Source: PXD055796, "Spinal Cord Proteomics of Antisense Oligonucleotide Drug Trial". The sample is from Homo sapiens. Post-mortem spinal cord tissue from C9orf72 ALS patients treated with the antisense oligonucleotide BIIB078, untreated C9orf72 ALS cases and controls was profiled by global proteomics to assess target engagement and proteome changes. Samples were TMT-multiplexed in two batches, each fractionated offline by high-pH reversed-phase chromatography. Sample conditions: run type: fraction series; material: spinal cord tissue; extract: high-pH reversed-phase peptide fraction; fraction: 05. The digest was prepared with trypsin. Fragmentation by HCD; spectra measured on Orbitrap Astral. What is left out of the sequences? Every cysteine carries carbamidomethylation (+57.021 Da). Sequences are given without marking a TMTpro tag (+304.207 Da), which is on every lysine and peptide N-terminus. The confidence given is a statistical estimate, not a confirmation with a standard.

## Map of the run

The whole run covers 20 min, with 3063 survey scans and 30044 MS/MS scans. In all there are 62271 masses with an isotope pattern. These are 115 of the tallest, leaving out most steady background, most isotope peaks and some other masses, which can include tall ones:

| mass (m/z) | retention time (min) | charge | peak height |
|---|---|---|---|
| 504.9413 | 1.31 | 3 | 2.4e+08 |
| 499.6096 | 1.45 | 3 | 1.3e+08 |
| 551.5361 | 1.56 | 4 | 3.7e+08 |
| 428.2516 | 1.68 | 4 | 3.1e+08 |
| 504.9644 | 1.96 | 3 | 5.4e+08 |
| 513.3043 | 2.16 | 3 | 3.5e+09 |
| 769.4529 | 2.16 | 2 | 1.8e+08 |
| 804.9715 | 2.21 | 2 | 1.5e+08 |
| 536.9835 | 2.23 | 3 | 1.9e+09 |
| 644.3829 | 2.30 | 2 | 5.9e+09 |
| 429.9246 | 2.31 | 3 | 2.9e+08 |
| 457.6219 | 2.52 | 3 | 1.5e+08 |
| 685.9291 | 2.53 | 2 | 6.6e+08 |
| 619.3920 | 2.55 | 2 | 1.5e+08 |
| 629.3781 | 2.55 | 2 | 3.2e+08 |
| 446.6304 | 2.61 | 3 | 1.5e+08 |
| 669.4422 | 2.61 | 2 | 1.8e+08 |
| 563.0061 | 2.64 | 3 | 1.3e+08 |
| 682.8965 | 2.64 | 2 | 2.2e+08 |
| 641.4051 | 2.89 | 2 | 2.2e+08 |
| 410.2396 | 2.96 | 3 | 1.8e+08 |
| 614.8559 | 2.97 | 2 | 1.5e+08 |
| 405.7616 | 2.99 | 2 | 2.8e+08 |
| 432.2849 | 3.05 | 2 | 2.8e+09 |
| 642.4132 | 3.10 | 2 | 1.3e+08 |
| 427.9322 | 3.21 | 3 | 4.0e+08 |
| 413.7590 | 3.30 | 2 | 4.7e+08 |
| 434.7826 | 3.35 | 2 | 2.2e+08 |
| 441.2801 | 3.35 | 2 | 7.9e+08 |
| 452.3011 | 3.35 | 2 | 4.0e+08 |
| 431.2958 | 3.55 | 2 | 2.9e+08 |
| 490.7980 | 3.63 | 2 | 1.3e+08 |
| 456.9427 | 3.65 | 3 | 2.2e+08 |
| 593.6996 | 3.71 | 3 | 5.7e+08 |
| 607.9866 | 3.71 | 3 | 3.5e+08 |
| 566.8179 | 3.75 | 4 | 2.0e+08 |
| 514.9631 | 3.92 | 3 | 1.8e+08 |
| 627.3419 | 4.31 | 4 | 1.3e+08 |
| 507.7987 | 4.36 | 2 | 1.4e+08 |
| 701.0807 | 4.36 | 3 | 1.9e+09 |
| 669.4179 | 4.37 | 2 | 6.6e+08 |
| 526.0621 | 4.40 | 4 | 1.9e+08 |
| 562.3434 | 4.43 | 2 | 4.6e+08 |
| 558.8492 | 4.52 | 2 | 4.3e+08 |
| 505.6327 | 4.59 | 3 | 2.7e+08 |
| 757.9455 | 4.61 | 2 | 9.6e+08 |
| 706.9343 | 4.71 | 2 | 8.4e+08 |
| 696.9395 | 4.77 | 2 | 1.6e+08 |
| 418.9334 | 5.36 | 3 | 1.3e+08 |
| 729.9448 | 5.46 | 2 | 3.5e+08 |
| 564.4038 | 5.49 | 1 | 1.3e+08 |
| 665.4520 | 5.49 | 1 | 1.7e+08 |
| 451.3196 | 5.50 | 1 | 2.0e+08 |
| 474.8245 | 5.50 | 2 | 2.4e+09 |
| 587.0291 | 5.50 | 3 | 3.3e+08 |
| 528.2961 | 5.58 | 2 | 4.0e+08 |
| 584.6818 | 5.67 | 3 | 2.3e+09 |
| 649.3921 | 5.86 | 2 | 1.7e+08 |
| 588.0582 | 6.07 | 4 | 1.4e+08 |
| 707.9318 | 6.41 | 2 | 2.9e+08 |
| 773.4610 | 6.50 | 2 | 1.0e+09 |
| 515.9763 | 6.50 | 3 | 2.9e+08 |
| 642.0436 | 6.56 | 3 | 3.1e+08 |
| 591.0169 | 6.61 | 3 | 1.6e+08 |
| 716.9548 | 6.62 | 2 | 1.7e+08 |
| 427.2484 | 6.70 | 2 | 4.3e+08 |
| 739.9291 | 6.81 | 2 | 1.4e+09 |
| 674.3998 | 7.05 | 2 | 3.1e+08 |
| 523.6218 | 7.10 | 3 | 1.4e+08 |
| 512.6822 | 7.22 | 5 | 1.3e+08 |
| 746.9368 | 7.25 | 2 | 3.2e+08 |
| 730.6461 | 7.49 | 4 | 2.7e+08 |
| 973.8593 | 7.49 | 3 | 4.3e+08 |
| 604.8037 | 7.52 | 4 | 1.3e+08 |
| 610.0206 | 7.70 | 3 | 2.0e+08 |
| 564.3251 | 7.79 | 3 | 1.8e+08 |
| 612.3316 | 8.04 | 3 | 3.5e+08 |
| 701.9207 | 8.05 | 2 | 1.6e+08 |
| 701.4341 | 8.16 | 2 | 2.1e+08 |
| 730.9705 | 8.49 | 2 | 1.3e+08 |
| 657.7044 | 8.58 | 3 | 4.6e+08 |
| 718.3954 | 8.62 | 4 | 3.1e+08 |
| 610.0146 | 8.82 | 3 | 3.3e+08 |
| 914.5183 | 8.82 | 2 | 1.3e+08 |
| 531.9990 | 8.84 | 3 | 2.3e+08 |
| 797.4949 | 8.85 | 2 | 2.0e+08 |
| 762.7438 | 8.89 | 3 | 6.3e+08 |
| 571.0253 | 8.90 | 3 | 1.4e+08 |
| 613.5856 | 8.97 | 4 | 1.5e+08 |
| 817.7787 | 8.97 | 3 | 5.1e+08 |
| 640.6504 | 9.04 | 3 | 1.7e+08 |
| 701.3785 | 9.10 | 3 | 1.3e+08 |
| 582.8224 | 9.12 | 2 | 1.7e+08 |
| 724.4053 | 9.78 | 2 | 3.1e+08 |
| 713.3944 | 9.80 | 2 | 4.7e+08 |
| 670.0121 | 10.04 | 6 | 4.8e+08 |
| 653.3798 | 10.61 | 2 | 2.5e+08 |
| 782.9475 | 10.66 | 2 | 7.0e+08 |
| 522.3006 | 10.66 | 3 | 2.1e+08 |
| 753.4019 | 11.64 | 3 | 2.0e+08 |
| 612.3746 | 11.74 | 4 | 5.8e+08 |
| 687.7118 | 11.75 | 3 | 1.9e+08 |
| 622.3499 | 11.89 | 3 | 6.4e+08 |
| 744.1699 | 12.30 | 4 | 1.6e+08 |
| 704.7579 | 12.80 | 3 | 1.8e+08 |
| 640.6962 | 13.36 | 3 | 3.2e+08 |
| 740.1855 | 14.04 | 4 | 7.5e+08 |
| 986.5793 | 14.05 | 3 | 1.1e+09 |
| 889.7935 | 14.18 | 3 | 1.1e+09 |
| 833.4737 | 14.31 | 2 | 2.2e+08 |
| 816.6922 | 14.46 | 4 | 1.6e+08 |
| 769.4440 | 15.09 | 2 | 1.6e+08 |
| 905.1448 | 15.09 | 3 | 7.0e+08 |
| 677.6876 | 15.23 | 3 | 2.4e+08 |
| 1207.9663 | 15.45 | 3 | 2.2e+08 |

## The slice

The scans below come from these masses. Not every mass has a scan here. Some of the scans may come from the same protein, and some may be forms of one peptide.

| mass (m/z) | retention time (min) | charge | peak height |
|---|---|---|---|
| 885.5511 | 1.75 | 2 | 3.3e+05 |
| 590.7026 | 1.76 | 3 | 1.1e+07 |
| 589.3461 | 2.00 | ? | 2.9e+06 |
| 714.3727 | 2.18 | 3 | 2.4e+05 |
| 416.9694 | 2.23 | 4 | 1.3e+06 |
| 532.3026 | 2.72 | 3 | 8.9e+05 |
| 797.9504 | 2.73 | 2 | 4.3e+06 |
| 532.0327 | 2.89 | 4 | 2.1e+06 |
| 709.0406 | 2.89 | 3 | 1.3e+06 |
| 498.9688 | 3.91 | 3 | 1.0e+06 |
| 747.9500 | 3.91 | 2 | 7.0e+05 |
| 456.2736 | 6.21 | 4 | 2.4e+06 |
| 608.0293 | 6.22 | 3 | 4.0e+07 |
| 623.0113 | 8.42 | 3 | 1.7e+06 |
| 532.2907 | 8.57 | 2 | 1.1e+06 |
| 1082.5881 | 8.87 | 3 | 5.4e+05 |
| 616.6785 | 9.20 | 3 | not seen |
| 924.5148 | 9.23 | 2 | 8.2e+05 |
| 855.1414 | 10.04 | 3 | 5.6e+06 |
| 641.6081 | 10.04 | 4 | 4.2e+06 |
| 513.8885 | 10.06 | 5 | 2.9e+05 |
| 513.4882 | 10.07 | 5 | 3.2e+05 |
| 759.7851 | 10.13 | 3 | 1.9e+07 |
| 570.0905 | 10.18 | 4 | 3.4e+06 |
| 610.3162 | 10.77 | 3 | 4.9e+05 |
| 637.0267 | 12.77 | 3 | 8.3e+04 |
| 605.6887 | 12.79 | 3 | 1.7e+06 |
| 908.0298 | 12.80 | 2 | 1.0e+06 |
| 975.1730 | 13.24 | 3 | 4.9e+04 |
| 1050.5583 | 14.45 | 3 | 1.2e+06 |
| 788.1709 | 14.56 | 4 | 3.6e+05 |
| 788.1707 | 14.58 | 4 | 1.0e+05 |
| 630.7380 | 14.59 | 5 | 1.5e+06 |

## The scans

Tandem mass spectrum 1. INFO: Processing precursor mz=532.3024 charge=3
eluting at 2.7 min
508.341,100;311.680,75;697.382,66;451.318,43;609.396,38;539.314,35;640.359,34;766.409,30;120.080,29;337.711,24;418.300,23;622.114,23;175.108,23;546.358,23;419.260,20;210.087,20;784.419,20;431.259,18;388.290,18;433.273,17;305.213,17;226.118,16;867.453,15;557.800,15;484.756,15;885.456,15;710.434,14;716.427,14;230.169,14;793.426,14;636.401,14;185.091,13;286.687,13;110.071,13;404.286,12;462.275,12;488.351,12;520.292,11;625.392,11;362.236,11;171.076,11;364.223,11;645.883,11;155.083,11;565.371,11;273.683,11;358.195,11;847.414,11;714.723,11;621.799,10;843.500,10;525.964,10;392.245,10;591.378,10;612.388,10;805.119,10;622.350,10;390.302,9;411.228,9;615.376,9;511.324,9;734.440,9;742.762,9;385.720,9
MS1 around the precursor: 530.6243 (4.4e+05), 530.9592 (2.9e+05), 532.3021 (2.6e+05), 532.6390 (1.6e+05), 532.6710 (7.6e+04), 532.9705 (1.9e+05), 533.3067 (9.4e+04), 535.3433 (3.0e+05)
Possible identities:
1) SFTGSTTTGK | confident, 99%
Ion assignments:
ion	m/z
immonium F	120.08
intact tag	305.21
b1	392.25
y1	451.32
y2	508.34
a2	511.32
b2	539.31
y3-H2O	591.38
b3-H2O	622.35
b3	640.36
b4	697.38
y4	710.43
b5-H2O	766.41
b5	784.42
b6-H2O	867.45
b6	885.46

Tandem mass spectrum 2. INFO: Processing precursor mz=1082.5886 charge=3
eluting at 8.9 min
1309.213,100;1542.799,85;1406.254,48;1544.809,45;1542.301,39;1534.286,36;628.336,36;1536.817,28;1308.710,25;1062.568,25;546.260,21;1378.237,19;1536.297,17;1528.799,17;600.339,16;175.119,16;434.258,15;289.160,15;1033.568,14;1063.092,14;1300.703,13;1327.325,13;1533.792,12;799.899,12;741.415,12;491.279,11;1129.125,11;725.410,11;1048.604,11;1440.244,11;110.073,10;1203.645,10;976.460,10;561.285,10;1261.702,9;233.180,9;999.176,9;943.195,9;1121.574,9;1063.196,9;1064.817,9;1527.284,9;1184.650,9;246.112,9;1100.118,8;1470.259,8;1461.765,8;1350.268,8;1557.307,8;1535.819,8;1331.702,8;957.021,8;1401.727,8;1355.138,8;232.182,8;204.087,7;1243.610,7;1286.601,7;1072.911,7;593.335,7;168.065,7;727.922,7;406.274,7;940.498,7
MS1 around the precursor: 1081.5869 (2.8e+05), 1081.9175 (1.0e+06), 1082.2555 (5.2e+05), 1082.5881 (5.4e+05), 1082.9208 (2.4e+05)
Possible identities:
1) EGHPVYPQLRPGYIPIPVLHEGAENR picked at isotope +3 | probable, 90%
Ion assignments:
ion	m/z
immonium H	110.07
y1	175.12
y2	289.16
b1	434.26
b2	491.28
y5	546.26
y10++	561.29
a3	600.34
b3	628.34
b10++	741.42
y10	1121.57
b9-NH3	1308.71
y12	1331.70

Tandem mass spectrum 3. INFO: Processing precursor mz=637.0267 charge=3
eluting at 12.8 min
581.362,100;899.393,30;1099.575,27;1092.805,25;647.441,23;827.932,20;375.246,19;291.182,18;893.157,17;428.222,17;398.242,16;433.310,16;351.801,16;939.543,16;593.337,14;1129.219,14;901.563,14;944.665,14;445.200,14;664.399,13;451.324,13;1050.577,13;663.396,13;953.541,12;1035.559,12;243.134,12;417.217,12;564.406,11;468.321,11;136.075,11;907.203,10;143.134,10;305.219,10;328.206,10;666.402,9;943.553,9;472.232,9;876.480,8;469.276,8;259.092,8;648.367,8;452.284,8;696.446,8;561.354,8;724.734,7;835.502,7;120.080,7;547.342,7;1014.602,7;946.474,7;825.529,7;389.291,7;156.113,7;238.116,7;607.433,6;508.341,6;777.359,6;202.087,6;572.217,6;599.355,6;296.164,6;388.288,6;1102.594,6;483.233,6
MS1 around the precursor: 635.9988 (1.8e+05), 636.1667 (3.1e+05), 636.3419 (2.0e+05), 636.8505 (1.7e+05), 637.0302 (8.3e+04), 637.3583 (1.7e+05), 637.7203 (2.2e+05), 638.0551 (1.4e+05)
Possible identities:
1) YLM(ox)IEEYLT(-h2o)K | probable, 85%
2) another sequence or form | unlikely, 15%
Ion assignments:
ion	m/z
immonium Y	136.08
y1-H2O	433.31
y1	451.32
b2	581.36
y3	647.44
b3-CH4SO	664.40
y5	939.54
y6-H2O	1050.58
b6	1099.58

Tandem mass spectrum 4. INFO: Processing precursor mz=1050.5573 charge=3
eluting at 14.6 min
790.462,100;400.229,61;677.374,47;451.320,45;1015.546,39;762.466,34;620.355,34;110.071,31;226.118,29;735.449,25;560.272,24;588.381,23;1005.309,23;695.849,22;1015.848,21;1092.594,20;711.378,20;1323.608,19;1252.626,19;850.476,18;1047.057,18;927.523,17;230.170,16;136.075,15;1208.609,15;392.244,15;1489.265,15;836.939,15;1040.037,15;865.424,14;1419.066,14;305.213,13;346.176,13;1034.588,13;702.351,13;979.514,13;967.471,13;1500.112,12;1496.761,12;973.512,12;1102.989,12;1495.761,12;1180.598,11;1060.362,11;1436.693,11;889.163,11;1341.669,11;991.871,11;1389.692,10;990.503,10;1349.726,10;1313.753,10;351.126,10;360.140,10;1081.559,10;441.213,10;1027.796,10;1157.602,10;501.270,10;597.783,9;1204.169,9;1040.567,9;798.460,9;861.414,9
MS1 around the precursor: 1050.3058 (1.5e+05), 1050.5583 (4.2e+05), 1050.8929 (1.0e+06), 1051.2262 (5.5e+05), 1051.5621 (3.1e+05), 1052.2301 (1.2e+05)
Possible identities:
1) SLDGIPFTVDAGGLIHCIEDFHK | confident, 99%
Ion assignments:
ion	m/z
immonium H	110.07
intact tag	305.21
int PFT	346.18
b1	392.24
y1	451.32
int PFTVD	560.27
y2	588.38
b3	620.36
b4	677.37
y3	735.45
a5	762.47
b5	790.46
y11++	836.94
y4	850.48
y5	979.51
b7	1034.59
y6	1092.59
y18++	1180.60
y7	1252.63
b10	1349.73
y8	1389.69

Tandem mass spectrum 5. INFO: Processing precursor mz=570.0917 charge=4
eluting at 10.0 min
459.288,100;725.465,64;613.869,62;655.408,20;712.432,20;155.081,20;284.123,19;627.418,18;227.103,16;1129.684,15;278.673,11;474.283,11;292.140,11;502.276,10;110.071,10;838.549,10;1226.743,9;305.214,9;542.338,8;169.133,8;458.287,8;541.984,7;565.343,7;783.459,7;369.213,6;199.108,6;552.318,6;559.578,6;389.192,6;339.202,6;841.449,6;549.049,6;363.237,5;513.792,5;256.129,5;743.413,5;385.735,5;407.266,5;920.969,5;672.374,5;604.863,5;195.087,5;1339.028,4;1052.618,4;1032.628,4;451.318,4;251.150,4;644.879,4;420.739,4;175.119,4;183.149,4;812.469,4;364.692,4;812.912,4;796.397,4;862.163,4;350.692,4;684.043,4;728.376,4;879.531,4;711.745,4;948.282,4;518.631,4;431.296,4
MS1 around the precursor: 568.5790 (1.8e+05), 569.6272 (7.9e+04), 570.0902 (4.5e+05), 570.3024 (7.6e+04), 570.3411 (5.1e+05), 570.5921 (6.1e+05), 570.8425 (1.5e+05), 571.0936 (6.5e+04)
Possible identities:
1) PGPVGPELPPGHIPIQVIR | confident, 99%
Ion assignments:
ion	m/z
immonium H	110.07
int GP	155.08
y1	175.12
int GH	195.09
int PE-CO	199.11
int PE	227.10
int HI	251.15
int GPE	284.12
int PGH	292.14
intact tag	305.21
int PIQ	339.20
y6++	363.24
int PPGH	389.19
a2	431.30
b2	459.29
int PPGHI	502.28
y10++	565.34
y11++	613.87
a4	627.42
b4	655.41
b5	712.43
y6	725.47
y14++	783.46
y7	838.55
y9	1032.63
y10	1129.68
y11	1226.74

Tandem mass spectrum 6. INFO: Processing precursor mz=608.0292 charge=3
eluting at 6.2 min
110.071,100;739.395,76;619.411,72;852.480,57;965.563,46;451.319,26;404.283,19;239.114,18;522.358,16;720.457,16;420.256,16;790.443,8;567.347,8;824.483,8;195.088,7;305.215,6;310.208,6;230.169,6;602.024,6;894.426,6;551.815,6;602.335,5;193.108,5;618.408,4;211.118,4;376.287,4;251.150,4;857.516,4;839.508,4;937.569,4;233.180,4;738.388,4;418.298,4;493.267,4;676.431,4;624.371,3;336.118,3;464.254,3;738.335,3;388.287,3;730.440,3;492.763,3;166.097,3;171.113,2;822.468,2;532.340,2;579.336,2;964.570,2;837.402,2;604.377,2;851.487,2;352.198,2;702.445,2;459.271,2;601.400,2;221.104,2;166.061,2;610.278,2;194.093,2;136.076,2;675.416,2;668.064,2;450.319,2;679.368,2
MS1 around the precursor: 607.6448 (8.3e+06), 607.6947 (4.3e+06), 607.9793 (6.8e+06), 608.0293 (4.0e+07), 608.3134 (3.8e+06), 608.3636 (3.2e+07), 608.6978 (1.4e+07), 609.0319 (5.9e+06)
Possible identities:
1) VYGDIIHTPAK | confident, 99%
Ion assignments:
ion	m/z
immonium H	110.07
immonium Y	136.08
int HT-CO	211.12
int HT-H2O	221.10
int HT	239.11
int IH	251.15
intact tag	305.22
y3++	310.21
int YGD	336.12
int IHT	352.20
a1	376.29
b1	404.28
y5-H2O++	420.26
y1	451.32
y2	522.36
b7++	551.82
b2	567.35
y3-H2O	601.40
parent-H2O+++	602.02
b8++	602.34
y3	619.41
b3	624.37
y4-H2O	702.45
y4	720.46
b4	739.40
a5	824.48
y5-H2O	839.51
b5	852.48
y5	857.52
a6	937.57
b6	965.56
Apparently also in the isolation window: LWADHGVQACFGR, 3+, precursor 607.64. Ions: b2 604.38, y5 610.28, b3 675.42, y6 738.34, b4 790.44, y7 837.40, y8 894.43

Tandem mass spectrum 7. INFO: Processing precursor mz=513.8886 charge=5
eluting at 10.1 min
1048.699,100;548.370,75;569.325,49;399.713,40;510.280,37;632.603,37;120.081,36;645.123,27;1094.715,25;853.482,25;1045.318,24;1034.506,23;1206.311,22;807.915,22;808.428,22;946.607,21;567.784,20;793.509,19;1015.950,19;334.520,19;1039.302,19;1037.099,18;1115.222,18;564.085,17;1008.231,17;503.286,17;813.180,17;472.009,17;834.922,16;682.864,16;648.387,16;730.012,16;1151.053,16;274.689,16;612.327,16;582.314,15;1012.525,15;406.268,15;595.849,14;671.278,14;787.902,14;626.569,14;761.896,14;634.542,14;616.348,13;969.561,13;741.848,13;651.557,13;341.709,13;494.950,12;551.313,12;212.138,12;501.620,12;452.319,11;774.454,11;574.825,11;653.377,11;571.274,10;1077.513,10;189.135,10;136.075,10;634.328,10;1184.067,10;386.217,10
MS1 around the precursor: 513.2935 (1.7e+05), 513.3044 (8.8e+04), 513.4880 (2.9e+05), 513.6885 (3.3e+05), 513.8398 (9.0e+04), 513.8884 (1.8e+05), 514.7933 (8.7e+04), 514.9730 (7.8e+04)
Possible identities: no confident match

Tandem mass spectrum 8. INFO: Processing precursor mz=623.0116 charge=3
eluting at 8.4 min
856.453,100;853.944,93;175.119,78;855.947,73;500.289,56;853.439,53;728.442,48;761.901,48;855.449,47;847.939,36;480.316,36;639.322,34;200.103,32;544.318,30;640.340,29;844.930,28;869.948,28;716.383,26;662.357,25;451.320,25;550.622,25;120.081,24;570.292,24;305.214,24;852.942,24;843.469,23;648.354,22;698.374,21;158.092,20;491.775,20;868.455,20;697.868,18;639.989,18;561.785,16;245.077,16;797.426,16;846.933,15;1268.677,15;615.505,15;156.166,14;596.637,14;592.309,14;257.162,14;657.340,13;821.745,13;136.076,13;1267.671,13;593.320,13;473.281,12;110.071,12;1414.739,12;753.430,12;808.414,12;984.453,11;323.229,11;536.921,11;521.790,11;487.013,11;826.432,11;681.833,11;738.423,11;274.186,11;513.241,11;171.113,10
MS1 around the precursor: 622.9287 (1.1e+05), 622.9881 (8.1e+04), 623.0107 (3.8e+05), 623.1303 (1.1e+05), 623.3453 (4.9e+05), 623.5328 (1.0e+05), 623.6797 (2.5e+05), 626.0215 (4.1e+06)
Possible identities:
1) MFGIDRDAIAQAVR | confident, 99%
Ion assignments:
ion	m/z
immonium F	120.08
y1-NH3	158.09
y1	175.12
y2-NH3	257.16
y2	274.19
intact tag	305.21
y4	473.28
y9-NH3++	491.78
y9++	500.29
y5	544.32
b7-NH3++	561.79
b7++	570.29
b3	640.34
b9++	662.36
b10++	697.87
b10++ 13C	698.37
y13++	716.38
y7	728.44
b4	753.43
b11++	761.90
b12++	797.43
y8-NH3	826.43
y8	843.47
b5	868.46
y12-NH3	1267.67
y12-NH3 13C	1268.68
y13-NH3	1414.74

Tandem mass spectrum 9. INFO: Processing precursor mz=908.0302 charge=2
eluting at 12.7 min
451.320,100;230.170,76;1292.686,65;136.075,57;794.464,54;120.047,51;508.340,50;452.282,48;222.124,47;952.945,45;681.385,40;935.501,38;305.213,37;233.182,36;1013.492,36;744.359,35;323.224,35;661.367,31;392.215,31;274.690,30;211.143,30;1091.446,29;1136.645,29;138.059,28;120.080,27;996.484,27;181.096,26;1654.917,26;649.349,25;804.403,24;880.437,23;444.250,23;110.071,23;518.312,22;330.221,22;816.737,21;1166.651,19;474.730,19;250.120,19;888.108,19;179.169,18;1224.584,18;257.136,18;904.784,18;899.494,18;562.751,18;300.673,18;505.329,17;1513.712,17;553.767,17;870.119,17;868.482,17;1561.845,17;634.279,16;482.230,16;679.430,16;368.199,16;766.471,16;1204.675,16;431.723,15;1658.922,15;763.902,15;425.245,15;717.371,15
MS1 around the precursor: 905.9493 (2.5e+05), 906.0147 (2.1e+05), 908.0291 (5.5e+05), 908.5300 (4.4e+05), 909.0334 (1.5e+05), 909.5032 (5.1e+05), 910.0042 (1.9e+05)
Possible identities:
1) FQTLINDLDK | confident, 98%
Ion assignments:
ion	m/z
immonium F	120.08
intact tag	305.21
y1	451.32
b1	452.28
y3	679.43
b3	681.39
b4	794.46

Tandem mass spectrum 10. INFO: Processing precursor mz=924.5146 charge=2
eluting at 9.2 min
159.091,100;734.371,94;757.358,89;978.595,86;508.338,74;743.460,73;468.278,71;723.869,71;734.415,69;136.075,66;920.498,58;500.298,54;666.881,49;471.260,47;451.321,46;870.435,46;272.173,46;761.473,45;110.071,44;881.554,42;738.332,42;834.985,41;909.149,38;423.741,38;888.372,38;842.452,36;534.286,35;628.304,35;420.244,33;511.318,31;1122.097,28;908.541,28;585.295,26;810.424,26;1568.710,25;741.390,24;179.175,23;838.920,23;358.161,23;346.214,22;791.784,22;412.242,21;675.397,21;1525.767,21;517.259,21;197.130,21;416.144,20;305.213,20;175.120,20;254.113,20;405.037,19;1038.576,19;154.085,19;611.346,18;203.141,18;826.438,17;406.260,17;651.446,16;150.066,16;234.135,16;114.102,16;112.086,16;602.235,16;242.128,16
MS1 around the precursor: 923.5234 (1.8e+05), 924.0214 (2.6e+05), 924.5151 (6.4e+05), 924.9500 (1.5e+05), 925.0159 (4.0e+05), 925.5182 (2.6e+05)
Possible identities:
1) YCELPPYLGK | confident, 99%
Ion assignments:
ion	m/z
immonium Y	136.08
intact tag	305.21
y1	451.32
b1	468.28
int LPPY	471.26
y2	508.34
b2	628.30
b3	757.36
b4	870.44
y5	881.55
y6	978.60

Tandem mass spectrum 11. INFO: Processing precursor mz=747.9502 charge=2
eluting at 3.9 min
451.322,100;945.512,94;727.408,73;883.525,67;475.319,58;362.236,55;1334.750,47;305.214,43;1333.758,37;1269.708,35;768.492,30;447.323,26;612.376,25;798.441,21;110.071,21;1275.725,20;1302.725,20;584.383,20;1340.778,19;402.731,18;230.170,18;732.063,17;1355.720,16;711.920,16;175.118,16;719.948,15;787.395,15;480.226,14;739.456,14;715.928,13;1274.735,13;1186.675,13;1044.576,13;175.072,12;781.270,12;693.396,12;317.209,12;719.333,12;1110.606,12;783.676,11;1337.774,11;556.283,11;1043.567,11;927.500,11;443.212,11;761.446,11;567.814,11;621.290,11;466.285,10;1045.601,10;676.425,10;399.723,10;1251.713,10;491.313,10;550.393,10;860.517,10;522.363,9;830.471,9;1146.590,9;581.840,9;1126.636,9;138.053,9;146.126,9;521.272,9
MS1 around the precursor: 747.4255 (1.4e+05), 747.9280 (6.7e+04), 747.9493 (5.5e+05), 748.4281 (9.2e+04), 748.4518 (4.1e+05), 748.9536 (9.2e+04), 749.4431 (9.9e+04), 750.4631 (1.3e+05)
Possible identities:
1) GIHDAFVK | confident, 99%
Ion assignments:
ion	m/z
immonium H	110.07
intact tag	305.21
b1	362.24
b5++	399.72
a2	447.32
y1	451.32
b2	475.32
y2	550.39
a3	584.38
b3	612.38
b4	727.41
y4	768.49
b5	798.44
y5	883.53
b6-H2O	927.50
b6	945.51
b7	1044.58

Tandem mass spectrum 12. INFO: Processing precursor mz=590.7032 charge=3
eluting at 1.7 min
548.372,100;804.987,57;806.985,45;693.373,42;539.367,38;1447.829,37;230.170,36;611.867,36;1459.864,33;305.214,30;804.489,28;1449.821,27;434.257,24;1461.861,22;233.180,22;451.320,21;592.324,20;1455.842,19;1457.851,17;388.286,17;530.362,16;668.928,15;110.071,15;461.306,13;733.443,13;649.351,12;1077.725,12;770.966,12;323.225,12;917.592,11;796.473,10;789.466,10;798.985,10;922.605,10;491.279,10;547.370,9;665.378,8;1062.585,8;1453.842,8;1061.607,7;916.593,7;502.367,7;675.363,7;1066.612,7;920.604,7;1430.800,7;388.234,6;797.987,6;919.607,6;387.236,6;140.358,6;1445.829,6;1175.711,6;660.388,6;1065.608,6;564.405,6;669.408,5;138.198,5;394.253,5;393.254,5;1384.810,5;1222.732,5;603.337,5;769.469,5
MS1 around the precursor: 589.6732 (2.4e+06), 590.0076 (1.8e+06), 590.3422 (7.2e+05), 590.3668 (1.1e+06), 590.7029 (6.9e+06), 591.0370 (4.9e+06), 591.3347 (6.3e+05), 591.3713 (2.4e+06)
Possible identities:
1) EGTTPKPK | confident, 99%
Ion assignments:
ion	m/z
intact tag	305.21
b1	434.26
y1	451.32
b2	491.28
y2-H2O	530.36
y4++	539.37
y2	548.37
b3	592.32
b6++	611.87
b7++	660.39
a4	665.38
y7++	668.93
b4-H2O	675.36
b4	693.37
y4	1077.73
b6	1222.73

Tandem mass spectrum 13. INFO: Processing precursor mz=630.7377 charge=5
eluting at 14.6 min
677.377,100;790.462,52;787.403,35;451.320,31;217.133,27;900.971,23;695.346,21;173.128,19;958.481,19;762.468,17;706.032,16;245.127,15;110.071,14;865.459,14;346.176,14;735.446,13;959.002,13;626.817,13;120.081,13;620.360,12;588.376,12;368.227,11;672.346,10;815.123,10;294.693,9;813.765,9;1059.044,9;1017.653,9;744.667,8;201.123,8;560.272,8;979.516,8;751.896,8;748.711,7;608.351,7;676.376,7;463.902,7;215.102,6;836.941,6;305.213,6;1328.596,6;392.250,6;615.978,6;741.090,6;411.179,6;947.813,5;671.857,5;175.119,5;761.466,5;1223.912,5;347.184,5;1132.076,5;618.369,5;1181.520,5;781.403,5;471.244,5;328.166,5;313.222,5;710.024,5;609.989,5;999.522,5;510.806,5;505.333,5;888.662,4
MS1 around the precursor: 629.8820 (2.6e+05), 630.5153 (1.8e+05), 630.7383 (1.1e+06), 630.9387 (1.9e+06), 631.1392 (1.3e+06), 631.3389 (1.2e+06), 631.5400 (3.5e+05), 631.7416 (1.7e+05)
Same neutral mass as scan 4, at another charge and at about the same time. Recurring here: that scan's b3, b4, b5, y1, y2, y3, y5 and y11++.
Possible identities:
1) SLDGIPFTVDAGGLIHCIEDFHK | confident, 99%
Ion assignments:
ion	m/z
immonium H	110.07
immonium F	120.08
int TV-CO	173.13
int TV	201.12
int VD	215.10
int PF-CO	217.13
int PF	245.13
y2++	294.69
intact tag	305.21
int PFT-H2O	328.17
int PFT	346.18
y3++	368.23
b1	392.25
int IHC	411.18
y1	451.32
y8+++	463.90
b2	505.33
int PFTVD	560.27
y2	588.38
b3	620.36
y7++	626.82
y15+++	672.35
b4	677.38
y8++	695.35
y16+++	706.03
y3	735.45
y9++	751.90
a5	762.47
y18+++	787.40
b5	790.46
y11++	836.94
y12++	865.46
y13++	900.97
y14++	958.48
y5	979.52
y17++	1132.08

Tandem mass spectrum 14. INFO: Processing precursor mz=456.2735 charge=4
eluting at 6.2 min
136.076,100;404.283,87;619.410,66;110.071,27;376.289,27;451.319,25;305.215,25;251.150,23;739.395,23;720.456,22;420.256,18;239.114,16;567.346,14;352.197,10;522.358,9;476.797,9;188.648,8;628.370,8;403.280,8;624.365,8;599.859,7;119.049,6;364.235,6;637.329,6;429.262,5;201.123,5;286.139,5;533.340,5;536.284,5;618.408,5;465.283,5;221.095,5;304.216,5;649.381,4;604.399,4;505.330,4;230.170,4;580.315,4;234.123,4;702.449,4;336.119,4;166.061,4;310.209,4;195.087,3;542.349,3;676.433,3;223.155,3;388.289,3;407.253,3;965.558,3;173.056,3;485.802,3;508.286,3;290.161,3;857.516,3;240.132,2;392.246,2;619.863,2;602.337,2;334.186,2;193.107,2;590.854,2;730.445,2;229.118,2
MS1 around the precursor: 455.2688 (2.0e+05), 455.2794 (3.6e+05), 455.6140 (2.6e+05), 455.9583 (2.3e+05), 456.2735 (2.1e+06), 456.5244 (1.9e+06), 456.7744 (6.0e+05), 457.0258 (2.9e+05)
Same neutral mass as scan 6, in a different charge state and at about the same time. Shared peaks include that scan's b6, b8++, y1, y2, y3, y3++, y4 and y5.
Possible identities:
1) VYGDIIHTPAK | confident, 99%
Ion assignments:
ion	m/z
immonium H	110.07
immonium Y	136.08
int GD	173.06
int DI-CO	201.12
int IH-CO	223.16
int DI	229.12
int HT	239.11
int IH	251.15
int GDI	286.14
intact tag	305.22
y3++	310.21
int IHT-H2O	334.19
int YGD	336.12
int IHT	352.20
int IIH	364.24
a1	376.29
b1	404.28
y5-H2O++	420.26
y5++	429.26
y1	451.32
int IIHT	465.28
y6-H2O++	476.80
y6++	485.80
y2-NH3	505.33
y2	522.36
y7-H2O++	533.34
y7++	542.35
b2	567.35
y8-H2O++	590.85
y8++	599.86
b8++	602.34
y3	619.41
b3	624.37
y9++	628.37
y4-H2O	702.45
y4	720.46
b4	739.40
y5	857.52
b6	965.56

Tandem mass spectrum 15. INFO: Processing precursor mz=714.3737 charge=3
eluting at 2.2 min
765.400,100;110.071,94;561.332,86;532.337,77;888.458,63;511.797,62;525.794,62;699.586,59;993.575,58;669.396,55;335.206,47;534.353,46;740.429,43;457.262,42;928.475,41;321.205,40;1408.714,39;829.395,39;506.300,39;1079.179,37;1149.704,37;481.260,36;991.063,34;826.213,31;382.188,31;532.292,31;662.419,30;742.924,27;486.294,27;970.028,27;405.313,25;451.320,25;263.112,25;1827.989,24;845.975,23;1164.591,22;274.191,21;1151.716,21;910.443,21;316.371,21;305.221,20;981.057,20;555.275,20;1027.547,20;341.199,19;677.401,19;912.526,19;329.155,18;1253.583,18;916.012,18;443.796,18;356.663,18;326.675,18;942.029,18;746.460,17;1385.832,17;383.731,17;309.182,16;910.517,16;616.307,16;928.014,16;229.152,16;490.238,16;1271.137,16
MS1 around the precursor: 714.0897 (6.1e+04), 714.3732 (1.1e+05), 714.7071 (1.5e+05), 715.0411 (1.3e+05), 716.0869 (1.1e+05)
Possible identities:
1) QVHPFHVYPQPGM(ox)QR | probable, 90%
Ion assignments:
ion	m/z
immonium H	110.07
b3++	335.21
int HPF	382.19
b4++	383.73
b5++	457.26
b6++	525.79
b2	532.34
b3	669.40
y7-CH4SO	765.40
y7	829.40
y10-CH4SO	1164.59
y12-CH4SO	1408.71

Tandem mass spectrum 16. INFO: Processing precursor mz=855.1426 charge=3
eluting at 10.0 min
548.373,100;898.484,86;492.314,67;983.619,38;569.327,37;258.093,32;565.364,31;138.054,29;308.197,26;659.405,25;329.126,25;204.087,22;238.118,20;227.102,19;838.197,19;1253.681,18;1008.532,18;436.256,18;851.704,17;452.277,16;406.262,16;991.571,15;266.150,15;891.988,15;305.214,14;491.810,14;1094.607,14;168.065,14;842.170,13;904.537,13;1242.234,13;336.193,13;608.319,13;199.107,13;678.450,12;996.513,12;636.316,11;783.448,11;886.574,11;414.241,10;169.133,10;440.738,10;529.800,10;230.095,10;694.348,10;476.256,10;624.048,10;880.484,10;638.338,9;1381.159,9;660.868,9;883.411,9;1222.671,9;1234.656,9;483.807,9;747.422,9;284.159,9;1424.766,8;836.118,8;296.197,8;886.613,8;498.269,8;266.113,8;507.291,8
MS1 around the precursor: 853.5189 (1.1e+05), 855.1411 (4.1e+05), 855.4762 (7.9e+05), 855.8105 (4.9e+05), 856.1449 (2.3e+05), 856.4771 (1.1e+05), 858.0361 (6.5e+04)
Possible identities:
1) TYITDPVSAPCAPPLQPK | probable, 90%
Ion assignments:
ion	m/z
int APP	266.15
int PVS	284.16
intact tag	305.21
int PPL	308.20
int APC	329.13
b1	406.26
int PPLQ	436.26
y6-NH3++	483.81
y6++	492.31
y2	548.37
b2	569.33
int PCAPPL	636.32
y3-NH3	659.41
y5	886.57
b5	898.48
y6	983.62
b7	1094.61
b9-H2O	1234.66

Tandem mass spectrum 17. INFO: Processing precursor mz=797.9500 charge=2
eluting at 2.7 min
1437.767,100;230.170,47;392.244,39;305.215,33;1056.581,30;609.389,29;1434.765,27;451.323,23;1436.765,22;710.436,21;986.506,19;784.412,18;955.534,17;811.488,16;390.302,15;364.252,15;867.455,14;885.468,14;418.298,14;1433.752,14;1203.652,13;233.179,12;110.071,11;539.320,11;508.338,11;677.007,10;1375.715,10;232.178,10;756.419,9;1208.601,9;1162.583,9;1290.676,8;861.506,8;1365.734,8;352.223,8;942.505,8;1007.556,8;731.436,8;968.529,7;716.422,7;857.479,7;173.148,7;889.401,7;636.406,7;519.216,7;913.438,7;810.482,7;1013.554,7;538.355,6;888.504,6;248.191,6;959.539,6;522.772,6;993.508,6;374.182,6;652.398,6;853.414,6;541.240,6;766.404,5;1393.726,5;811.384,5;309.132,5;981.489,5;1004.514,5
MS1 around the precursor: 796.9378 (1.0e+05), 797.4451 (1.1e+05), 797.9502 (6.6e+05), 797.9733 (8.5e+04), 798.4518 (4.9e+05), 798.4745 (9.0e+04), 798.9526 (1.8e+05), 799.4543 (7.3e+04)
Same neutral mass as scan 1, in a different charge state and at about the same time. Shared peaks include that scan's b1, b2, b5, b6, y1, y2 and y4.
Possible identities:
1) SFTGSTTTGK | confident, 99%
Ion assignments:
ion	m/z
intact tag	305.22
a1	364.25
b1	392.24
y1	451.32
y2	508.34
b2	539.32
y3	609.39
y4	710.44
a5	756.42
b5-H2O	766.40
b5	784.41
y5	811.49
b6-H2O	867.46
b6	885.47
y7	955.53
b7	986.51
y8	1056.58
y9	1203.65

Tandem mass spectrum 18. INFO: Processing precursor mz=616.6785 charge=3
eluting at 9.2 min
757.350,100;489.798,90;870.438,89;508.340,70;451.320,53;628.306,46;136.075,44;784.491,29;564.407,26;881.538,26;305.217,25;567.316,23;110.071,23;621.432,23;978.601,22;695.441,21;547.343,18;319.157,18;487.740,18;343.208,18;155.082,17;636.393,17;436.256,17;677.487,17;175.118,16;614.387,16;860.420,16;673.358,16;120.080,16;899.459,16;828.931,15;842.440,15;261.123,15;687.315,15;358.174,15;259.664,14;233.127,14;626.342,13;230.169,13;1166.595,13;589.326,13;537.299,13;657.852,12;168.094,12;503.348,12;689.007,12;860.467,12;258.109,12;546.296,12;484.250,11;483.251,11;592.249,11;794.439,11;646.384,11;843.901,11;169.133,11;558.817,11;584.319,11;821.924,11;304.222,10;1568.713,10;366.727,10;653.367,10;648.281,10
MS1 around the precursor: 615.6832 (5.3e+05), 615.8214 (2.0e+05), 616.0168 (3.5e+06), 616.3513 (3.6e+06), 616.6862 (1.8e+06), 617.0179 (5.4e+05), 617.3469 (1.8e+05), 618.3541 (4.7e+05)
The same neutral mass as scan 10, at another charge and at about the same time. The peaks in common include that scan's b2, b3, b4, y1, y2, y5 and y6.
Possible identities:
1) YCELPPYLGK | confident, 99%
Ion assignments:
ion	m/z
immonium Y	136.08
int PY-CO	233.13
int PY	261.12
intact tag	305.22
int PPY	358.17
y1	451.32
y6++	489.80
y2	508.34
y3	621.43
b2	628.31
b3	757.35
y4	784.49
a4	842.44
b4	870.44
y5	881.54
y6	978.60

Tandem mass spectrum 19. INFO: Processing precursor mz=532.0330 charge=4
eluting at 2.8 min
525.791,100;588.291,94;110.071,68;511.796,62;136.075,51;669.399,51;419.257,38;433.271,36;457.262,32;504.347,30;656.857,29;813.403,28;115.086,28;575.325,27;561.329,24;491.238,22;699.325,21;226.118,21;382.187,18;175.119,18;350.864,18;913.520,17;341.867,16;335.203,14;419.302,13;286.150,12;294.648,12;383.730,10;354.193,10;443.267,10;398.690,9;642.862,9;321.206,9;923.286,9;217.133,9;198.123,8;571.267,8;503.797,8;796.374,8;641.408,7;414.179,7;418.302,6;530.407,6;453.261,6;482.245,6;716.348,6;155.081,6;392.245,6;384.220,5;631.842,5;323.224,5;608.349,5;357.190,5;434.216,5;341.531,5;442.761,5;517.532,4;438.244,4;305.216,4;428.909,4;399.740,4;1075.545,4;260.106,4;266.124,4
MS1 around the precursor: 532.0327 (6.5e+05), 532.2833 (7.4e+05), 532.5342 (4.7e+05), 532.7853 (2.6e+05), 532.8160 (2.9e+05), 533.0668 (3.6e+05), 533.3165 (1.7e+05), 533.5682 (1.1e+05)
Against scan 15, this peptide measures about 16.00 Da lighter. Recurring here: that scan's b3, b3++, b4++, b5++ and b6++. Shifted by that mass: that scan's y7 to 813.40.
Possible identities:
1) QVHPFHVYPQPGMQR | confident, 99%
Ion assignments:
ion	m/z
immonium H	110.07
immonium Y	136.08
int PG	155.08
y1	175.12
int PQ-CO	198.12
int PQ	226.12
int MQ	260.11
y2-NH3	286.15
y5++	294.65
intact tag	305.22
b3++	335.20
b6+++	350.86
int HPF	382.19
b4++	383.73
y7-NH3++	398.69
int QPGM	414.18
b1	433.27
y3	434.22
b8+++	438.24
b5++	457.26
y4	491.24
a2	504.35
b6++	525.79
y5-NH3	571.27
b7++	575.33
y5	588.29
a3	641.41
b8++	656.86
b3	669.40
y6-NH3	699.33
y6	716.35
y7-NH3	796.37
y7	813.40
b5	913.52

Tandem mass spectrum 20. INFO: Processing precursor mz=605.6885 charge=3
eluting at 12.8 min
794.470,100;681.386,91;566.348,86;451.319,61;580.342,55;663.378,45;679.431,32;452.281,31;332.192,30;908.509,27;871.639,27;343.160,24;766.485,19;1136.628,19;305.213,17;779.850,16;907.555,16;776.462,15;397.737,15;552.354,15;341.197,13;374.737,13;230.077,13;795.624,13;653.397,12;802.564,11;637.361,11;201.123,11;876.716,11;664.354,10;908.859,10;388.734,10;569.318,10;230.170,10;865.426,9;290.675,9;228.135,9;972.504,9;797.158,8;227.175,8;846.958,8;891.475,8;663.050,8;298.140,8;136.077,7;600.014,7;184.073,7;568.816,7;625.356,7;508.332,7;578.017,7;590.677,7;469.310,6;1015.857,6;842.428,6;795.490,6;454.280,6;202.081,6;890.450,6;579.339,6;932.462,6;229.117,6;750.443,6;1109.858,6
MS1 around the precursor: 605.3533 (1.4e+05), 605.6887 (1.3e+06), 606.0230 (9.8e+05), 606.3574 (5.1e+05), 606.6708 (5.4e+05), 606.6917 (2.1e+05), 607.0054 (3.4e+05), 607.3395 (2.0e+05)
Same neutral mass as scan 9, at another charge and at about the same time. The peaks in common include scan 9's b1, b3, b4, y1 and y3.
Possible identities:
1) FQTLINDLDK | confident, 99%
Ion assignments:
ion	m/z
int DL-CO	201.12
int ND-CO	202.08
int LI	227.18
int IN	228.14
int DL	229.12
int ND	230.08
intact tag	305.21
int IND	343.16
y4++	397.74
y1	451.32
b1	452.28
a2	552.35
y2	566.35
b2	580.34
parent-NH3+++	600.01
a3	653.40
b3-H2O	663.38
b3-NH3	664.35
y3	679.43
b3	681.39
b4-H2O	776.46
b4	794.47
y5-NH3	891.48
b5	907.56
y5	908.51
b7	1136.63

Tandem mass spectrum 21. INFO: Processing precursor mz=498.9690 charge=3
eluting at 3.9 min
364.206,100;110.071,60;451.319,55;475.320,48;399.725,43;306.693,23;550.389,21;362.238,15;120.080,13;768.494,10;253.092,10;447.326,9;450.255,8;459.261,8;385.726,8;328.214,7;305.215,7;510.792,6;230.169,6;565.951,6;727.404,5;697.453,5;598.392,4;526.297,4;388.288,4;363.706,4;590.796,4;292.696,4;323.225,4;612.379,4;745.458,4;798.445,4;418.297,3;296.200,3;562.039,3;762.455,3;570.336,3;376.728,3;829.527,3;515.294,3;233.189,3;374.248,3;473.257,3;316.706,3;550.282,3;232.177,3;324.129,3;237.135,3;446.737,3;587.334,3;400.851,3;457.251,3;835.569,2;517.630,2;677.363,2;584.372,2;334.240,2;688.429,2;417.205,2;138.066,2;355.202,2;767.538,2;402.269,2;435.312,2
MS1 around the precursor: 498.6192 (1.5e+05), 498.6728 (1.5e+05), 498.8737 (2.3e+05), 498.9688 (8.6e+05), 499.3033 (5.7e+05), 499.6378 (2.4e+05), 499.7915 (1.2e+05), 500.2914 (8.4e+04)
The same neutral mass as scan 11, in a different charge state and at about the same time. Recurring here: scan 11's b2, b3, b4, b5, b5++, y1, y2 and y4.
Possible identities:
1) GIHDAFVK | confident, 99%
Ion assignments:
ion	m/z
immonium H	110.07
immonium F	120.08
int HD	253.09
intact tag	305.22
b3++	306.69
int HDA	324.13
a1	334.24
b4-H2O++	355.20
b1	362.24
b4++	364.21
b5++	399.73
a2	447.33
y1	451.32
b6++	473.26
b2	475.32
y6++	510.79
y2	550.39
b3	612.38
y3	697.45
b4	727.40
y4	768.49
b5	798.45

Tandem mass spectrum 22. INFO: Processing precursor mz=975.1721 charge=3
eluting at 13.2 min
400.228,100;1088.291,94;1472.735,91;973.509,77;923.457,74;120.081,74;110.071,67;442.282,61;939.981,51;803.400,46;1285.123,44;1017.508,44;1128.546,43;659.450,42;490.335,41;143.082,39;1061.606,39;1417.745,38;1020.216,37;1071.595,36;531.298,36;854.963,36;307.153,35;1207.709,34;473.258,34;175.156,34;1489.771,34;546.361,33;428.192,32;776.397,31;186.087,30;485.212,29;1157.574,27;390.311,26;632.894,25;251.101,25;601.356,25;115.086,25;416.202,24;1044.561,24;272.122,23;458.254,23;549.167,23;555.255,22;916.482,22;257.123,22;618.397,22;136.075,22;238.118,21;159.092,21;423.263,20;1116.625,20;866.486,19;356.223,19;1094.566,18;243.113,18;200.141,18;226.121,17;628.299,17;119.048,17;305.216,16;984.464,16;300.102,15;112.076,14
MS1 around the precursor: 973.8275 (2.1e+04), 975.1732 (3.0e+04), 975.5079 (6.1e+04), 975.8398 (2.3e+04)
Possible identities:
1) LQIWDTAGQ(deam)ERFRSITQSYYR | possible, 60%
2) another sequence or form | possible, 40%
Ion assignments:
ion	m/z
immonium F	120.08
immonium Y	136.08
immonium W	159.09
intact tag	305.22
a1	390.31
b2	546.36
b3	659.45
y15-NH3++	923.46
y8	1017.51
b6	1061.61

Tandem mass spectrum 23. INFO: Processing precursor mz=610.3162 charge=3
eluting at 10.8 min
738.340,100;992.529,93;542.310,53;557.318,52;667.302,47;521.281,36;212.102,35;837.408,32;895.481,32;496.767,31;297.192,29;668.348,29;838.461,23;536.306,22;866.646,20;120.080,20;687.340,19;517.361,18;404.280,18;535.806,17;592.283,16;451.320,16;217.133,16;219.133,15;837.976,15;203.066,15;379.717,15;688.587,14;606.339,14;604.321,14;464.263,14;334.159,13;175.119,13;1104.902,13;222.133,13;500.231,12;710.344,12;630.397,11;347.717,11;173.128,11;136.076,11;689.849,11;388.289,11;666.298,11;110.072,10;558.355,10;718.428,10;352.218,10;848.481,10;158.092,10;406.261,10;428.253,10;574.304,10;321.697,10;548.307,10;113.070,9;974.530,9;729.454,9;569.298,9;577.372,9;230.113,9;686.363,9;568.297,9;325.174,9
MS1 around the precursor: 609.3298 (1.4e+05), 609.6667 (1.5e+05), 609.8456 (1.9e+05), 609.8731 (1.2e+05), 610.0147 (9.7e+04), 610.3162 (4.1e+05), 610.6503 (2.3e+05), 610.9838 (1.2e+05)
Possible identities:
1) CSDAVPGGLFGFAAR | confident, 99%
Ion assignments:
ion	m/z
immonium F	120.08
y1-NH3	158.09
y1	175.12
int SD	203.07
int PGG	212.10
y4	464.26
y10++	496.77
y5	521.28
parent-H2O+++	604.32
b3	667.30
y6	668.35
a4	710.34
b4	738.34
b5	837.41
y8	838.46
y9	895.48
y10	992.53

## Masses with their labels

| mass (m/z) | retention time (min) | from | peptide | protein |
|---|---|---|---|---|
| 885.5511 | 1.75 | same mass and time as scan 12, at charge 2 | EGTTPKPK | RPL37 |
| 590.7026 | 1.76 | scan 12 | EGTTPKPK | RPL37 |
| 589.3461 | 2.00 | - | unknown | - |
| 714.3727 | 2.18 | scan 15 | QVHPFHVYPQPGM(ox)QR | BAG3 |
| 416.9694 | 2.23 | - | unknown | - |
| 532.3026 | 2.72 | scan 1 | SFTGSTTTGK | ALDH5A1 |
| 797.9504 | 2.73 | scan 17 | SFTGSTTTGK | ALDH5A1 |
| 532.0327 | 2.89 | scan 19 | QVHPFHVYPQPGMQR | BAG3 |
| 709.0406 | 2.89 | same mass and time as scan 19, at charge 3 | QVHPFHVYPQPGMQR | BAG3 |
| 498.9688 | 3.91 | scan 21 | GIHDAFVK | ALDH5A1 |
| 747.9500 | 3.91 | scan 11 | GIHDAFVK | ALDH5A1 |
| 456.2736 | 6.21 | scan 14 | VYGDIIHTPAK | ALDH5A1 |
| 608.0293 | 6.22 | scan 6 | VYGDIIHTPAK | ALDH5A1 |
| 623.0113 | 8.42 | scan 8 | MFGIDRDAIAQAVR | TKT |
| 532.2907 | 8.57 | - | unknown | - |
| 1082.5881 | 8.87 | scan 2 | EGHPVYPQLRPGYIPIPVLHEGAENR picked at isotope +3 | BAG3 |
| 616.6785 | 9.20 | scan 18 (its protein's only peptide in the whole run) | YCELPPYLGK | GDPD1 (rests on one peptide) |
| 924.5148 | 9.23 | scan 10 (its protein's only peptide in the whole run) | YCELPPYLGK | GDPD1 (rests on one peptide) |
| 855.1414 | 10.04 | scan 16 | TYITDPVSAPCAPPLQPK | LPP |
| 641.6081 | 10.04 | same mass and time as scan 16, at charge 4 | TYITDPVSAPCAPPLQPK | LPP |
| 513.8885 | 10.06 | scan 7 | unknown | - |
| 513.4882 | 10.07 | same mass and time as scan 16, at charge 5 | TYITDPVSAPCAPPLQPK | LPP |
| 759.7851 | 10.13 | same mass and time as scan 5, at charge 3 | PGPVGPELPPGHIPIQVIR | BAG3 |
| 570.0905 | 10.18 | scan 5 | PGPVGPELPPGHIPIQVIR | BAG3 |
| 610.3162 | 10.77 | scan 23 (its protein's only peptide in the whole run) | CSDAVPGGLFGFAAR | GEMIN5 (rests on one peptide) |
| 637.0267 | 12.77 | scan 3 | YLM(ox)IEEYLT(-h2o)K | BAG3 |
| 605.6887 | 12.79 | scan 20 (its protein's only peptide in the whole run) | FQTLINDLDK | DAAM1 (rests on one peptide) |
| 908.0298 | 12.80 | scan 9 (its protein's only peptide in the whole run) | FQTLINDLDK | DAAM1 (rests on one peptide) |
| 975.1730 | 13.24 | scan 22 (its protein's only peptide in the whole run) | LQIWDTAGQ(deam)ERFRSITQSYYR (uncertain) | RAB30, if the peptide is right (rests on one peptide) |
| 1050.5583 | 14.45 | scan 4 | SLDGIPFTVDAGGLIHCIEDFHK | LPP |
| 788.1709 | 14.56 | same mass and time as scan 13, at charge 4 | SLDGIPFTVDAGGLIHCIEDFHK | LPP |
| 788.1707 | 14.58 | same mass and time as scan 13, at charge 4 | SLDGIPFTVDAGGLIHCIEDFHK | LPP |
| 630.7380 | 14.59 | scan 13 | SLDGIPFTVDAGGLIHCIEDFHK | LPP |

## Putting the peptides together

- Scans 1, 6, 11, 14, 17 and 21: 3 peptides of Succinate-semialdehyde dehydrogenase, mitochondrial (ALDH5A1, P51649). These scans cover residues 174-184, 281-290 and 351-358 of its 535 residues.
- Scans 2, 3, 5, 15 and 19: 4 peptides of BAG family molecular chaperone regulator 3 (BAG3, O95817). These scans cover residues 81-121, 325-343 and 451-460 of its 575 residues.
- Scans 4, 13 and 16: 2 peptides of Lipoma-preferred partner (LPP, Q93052). These scans cover residues 354-371 and 508-530 of its 612 residues.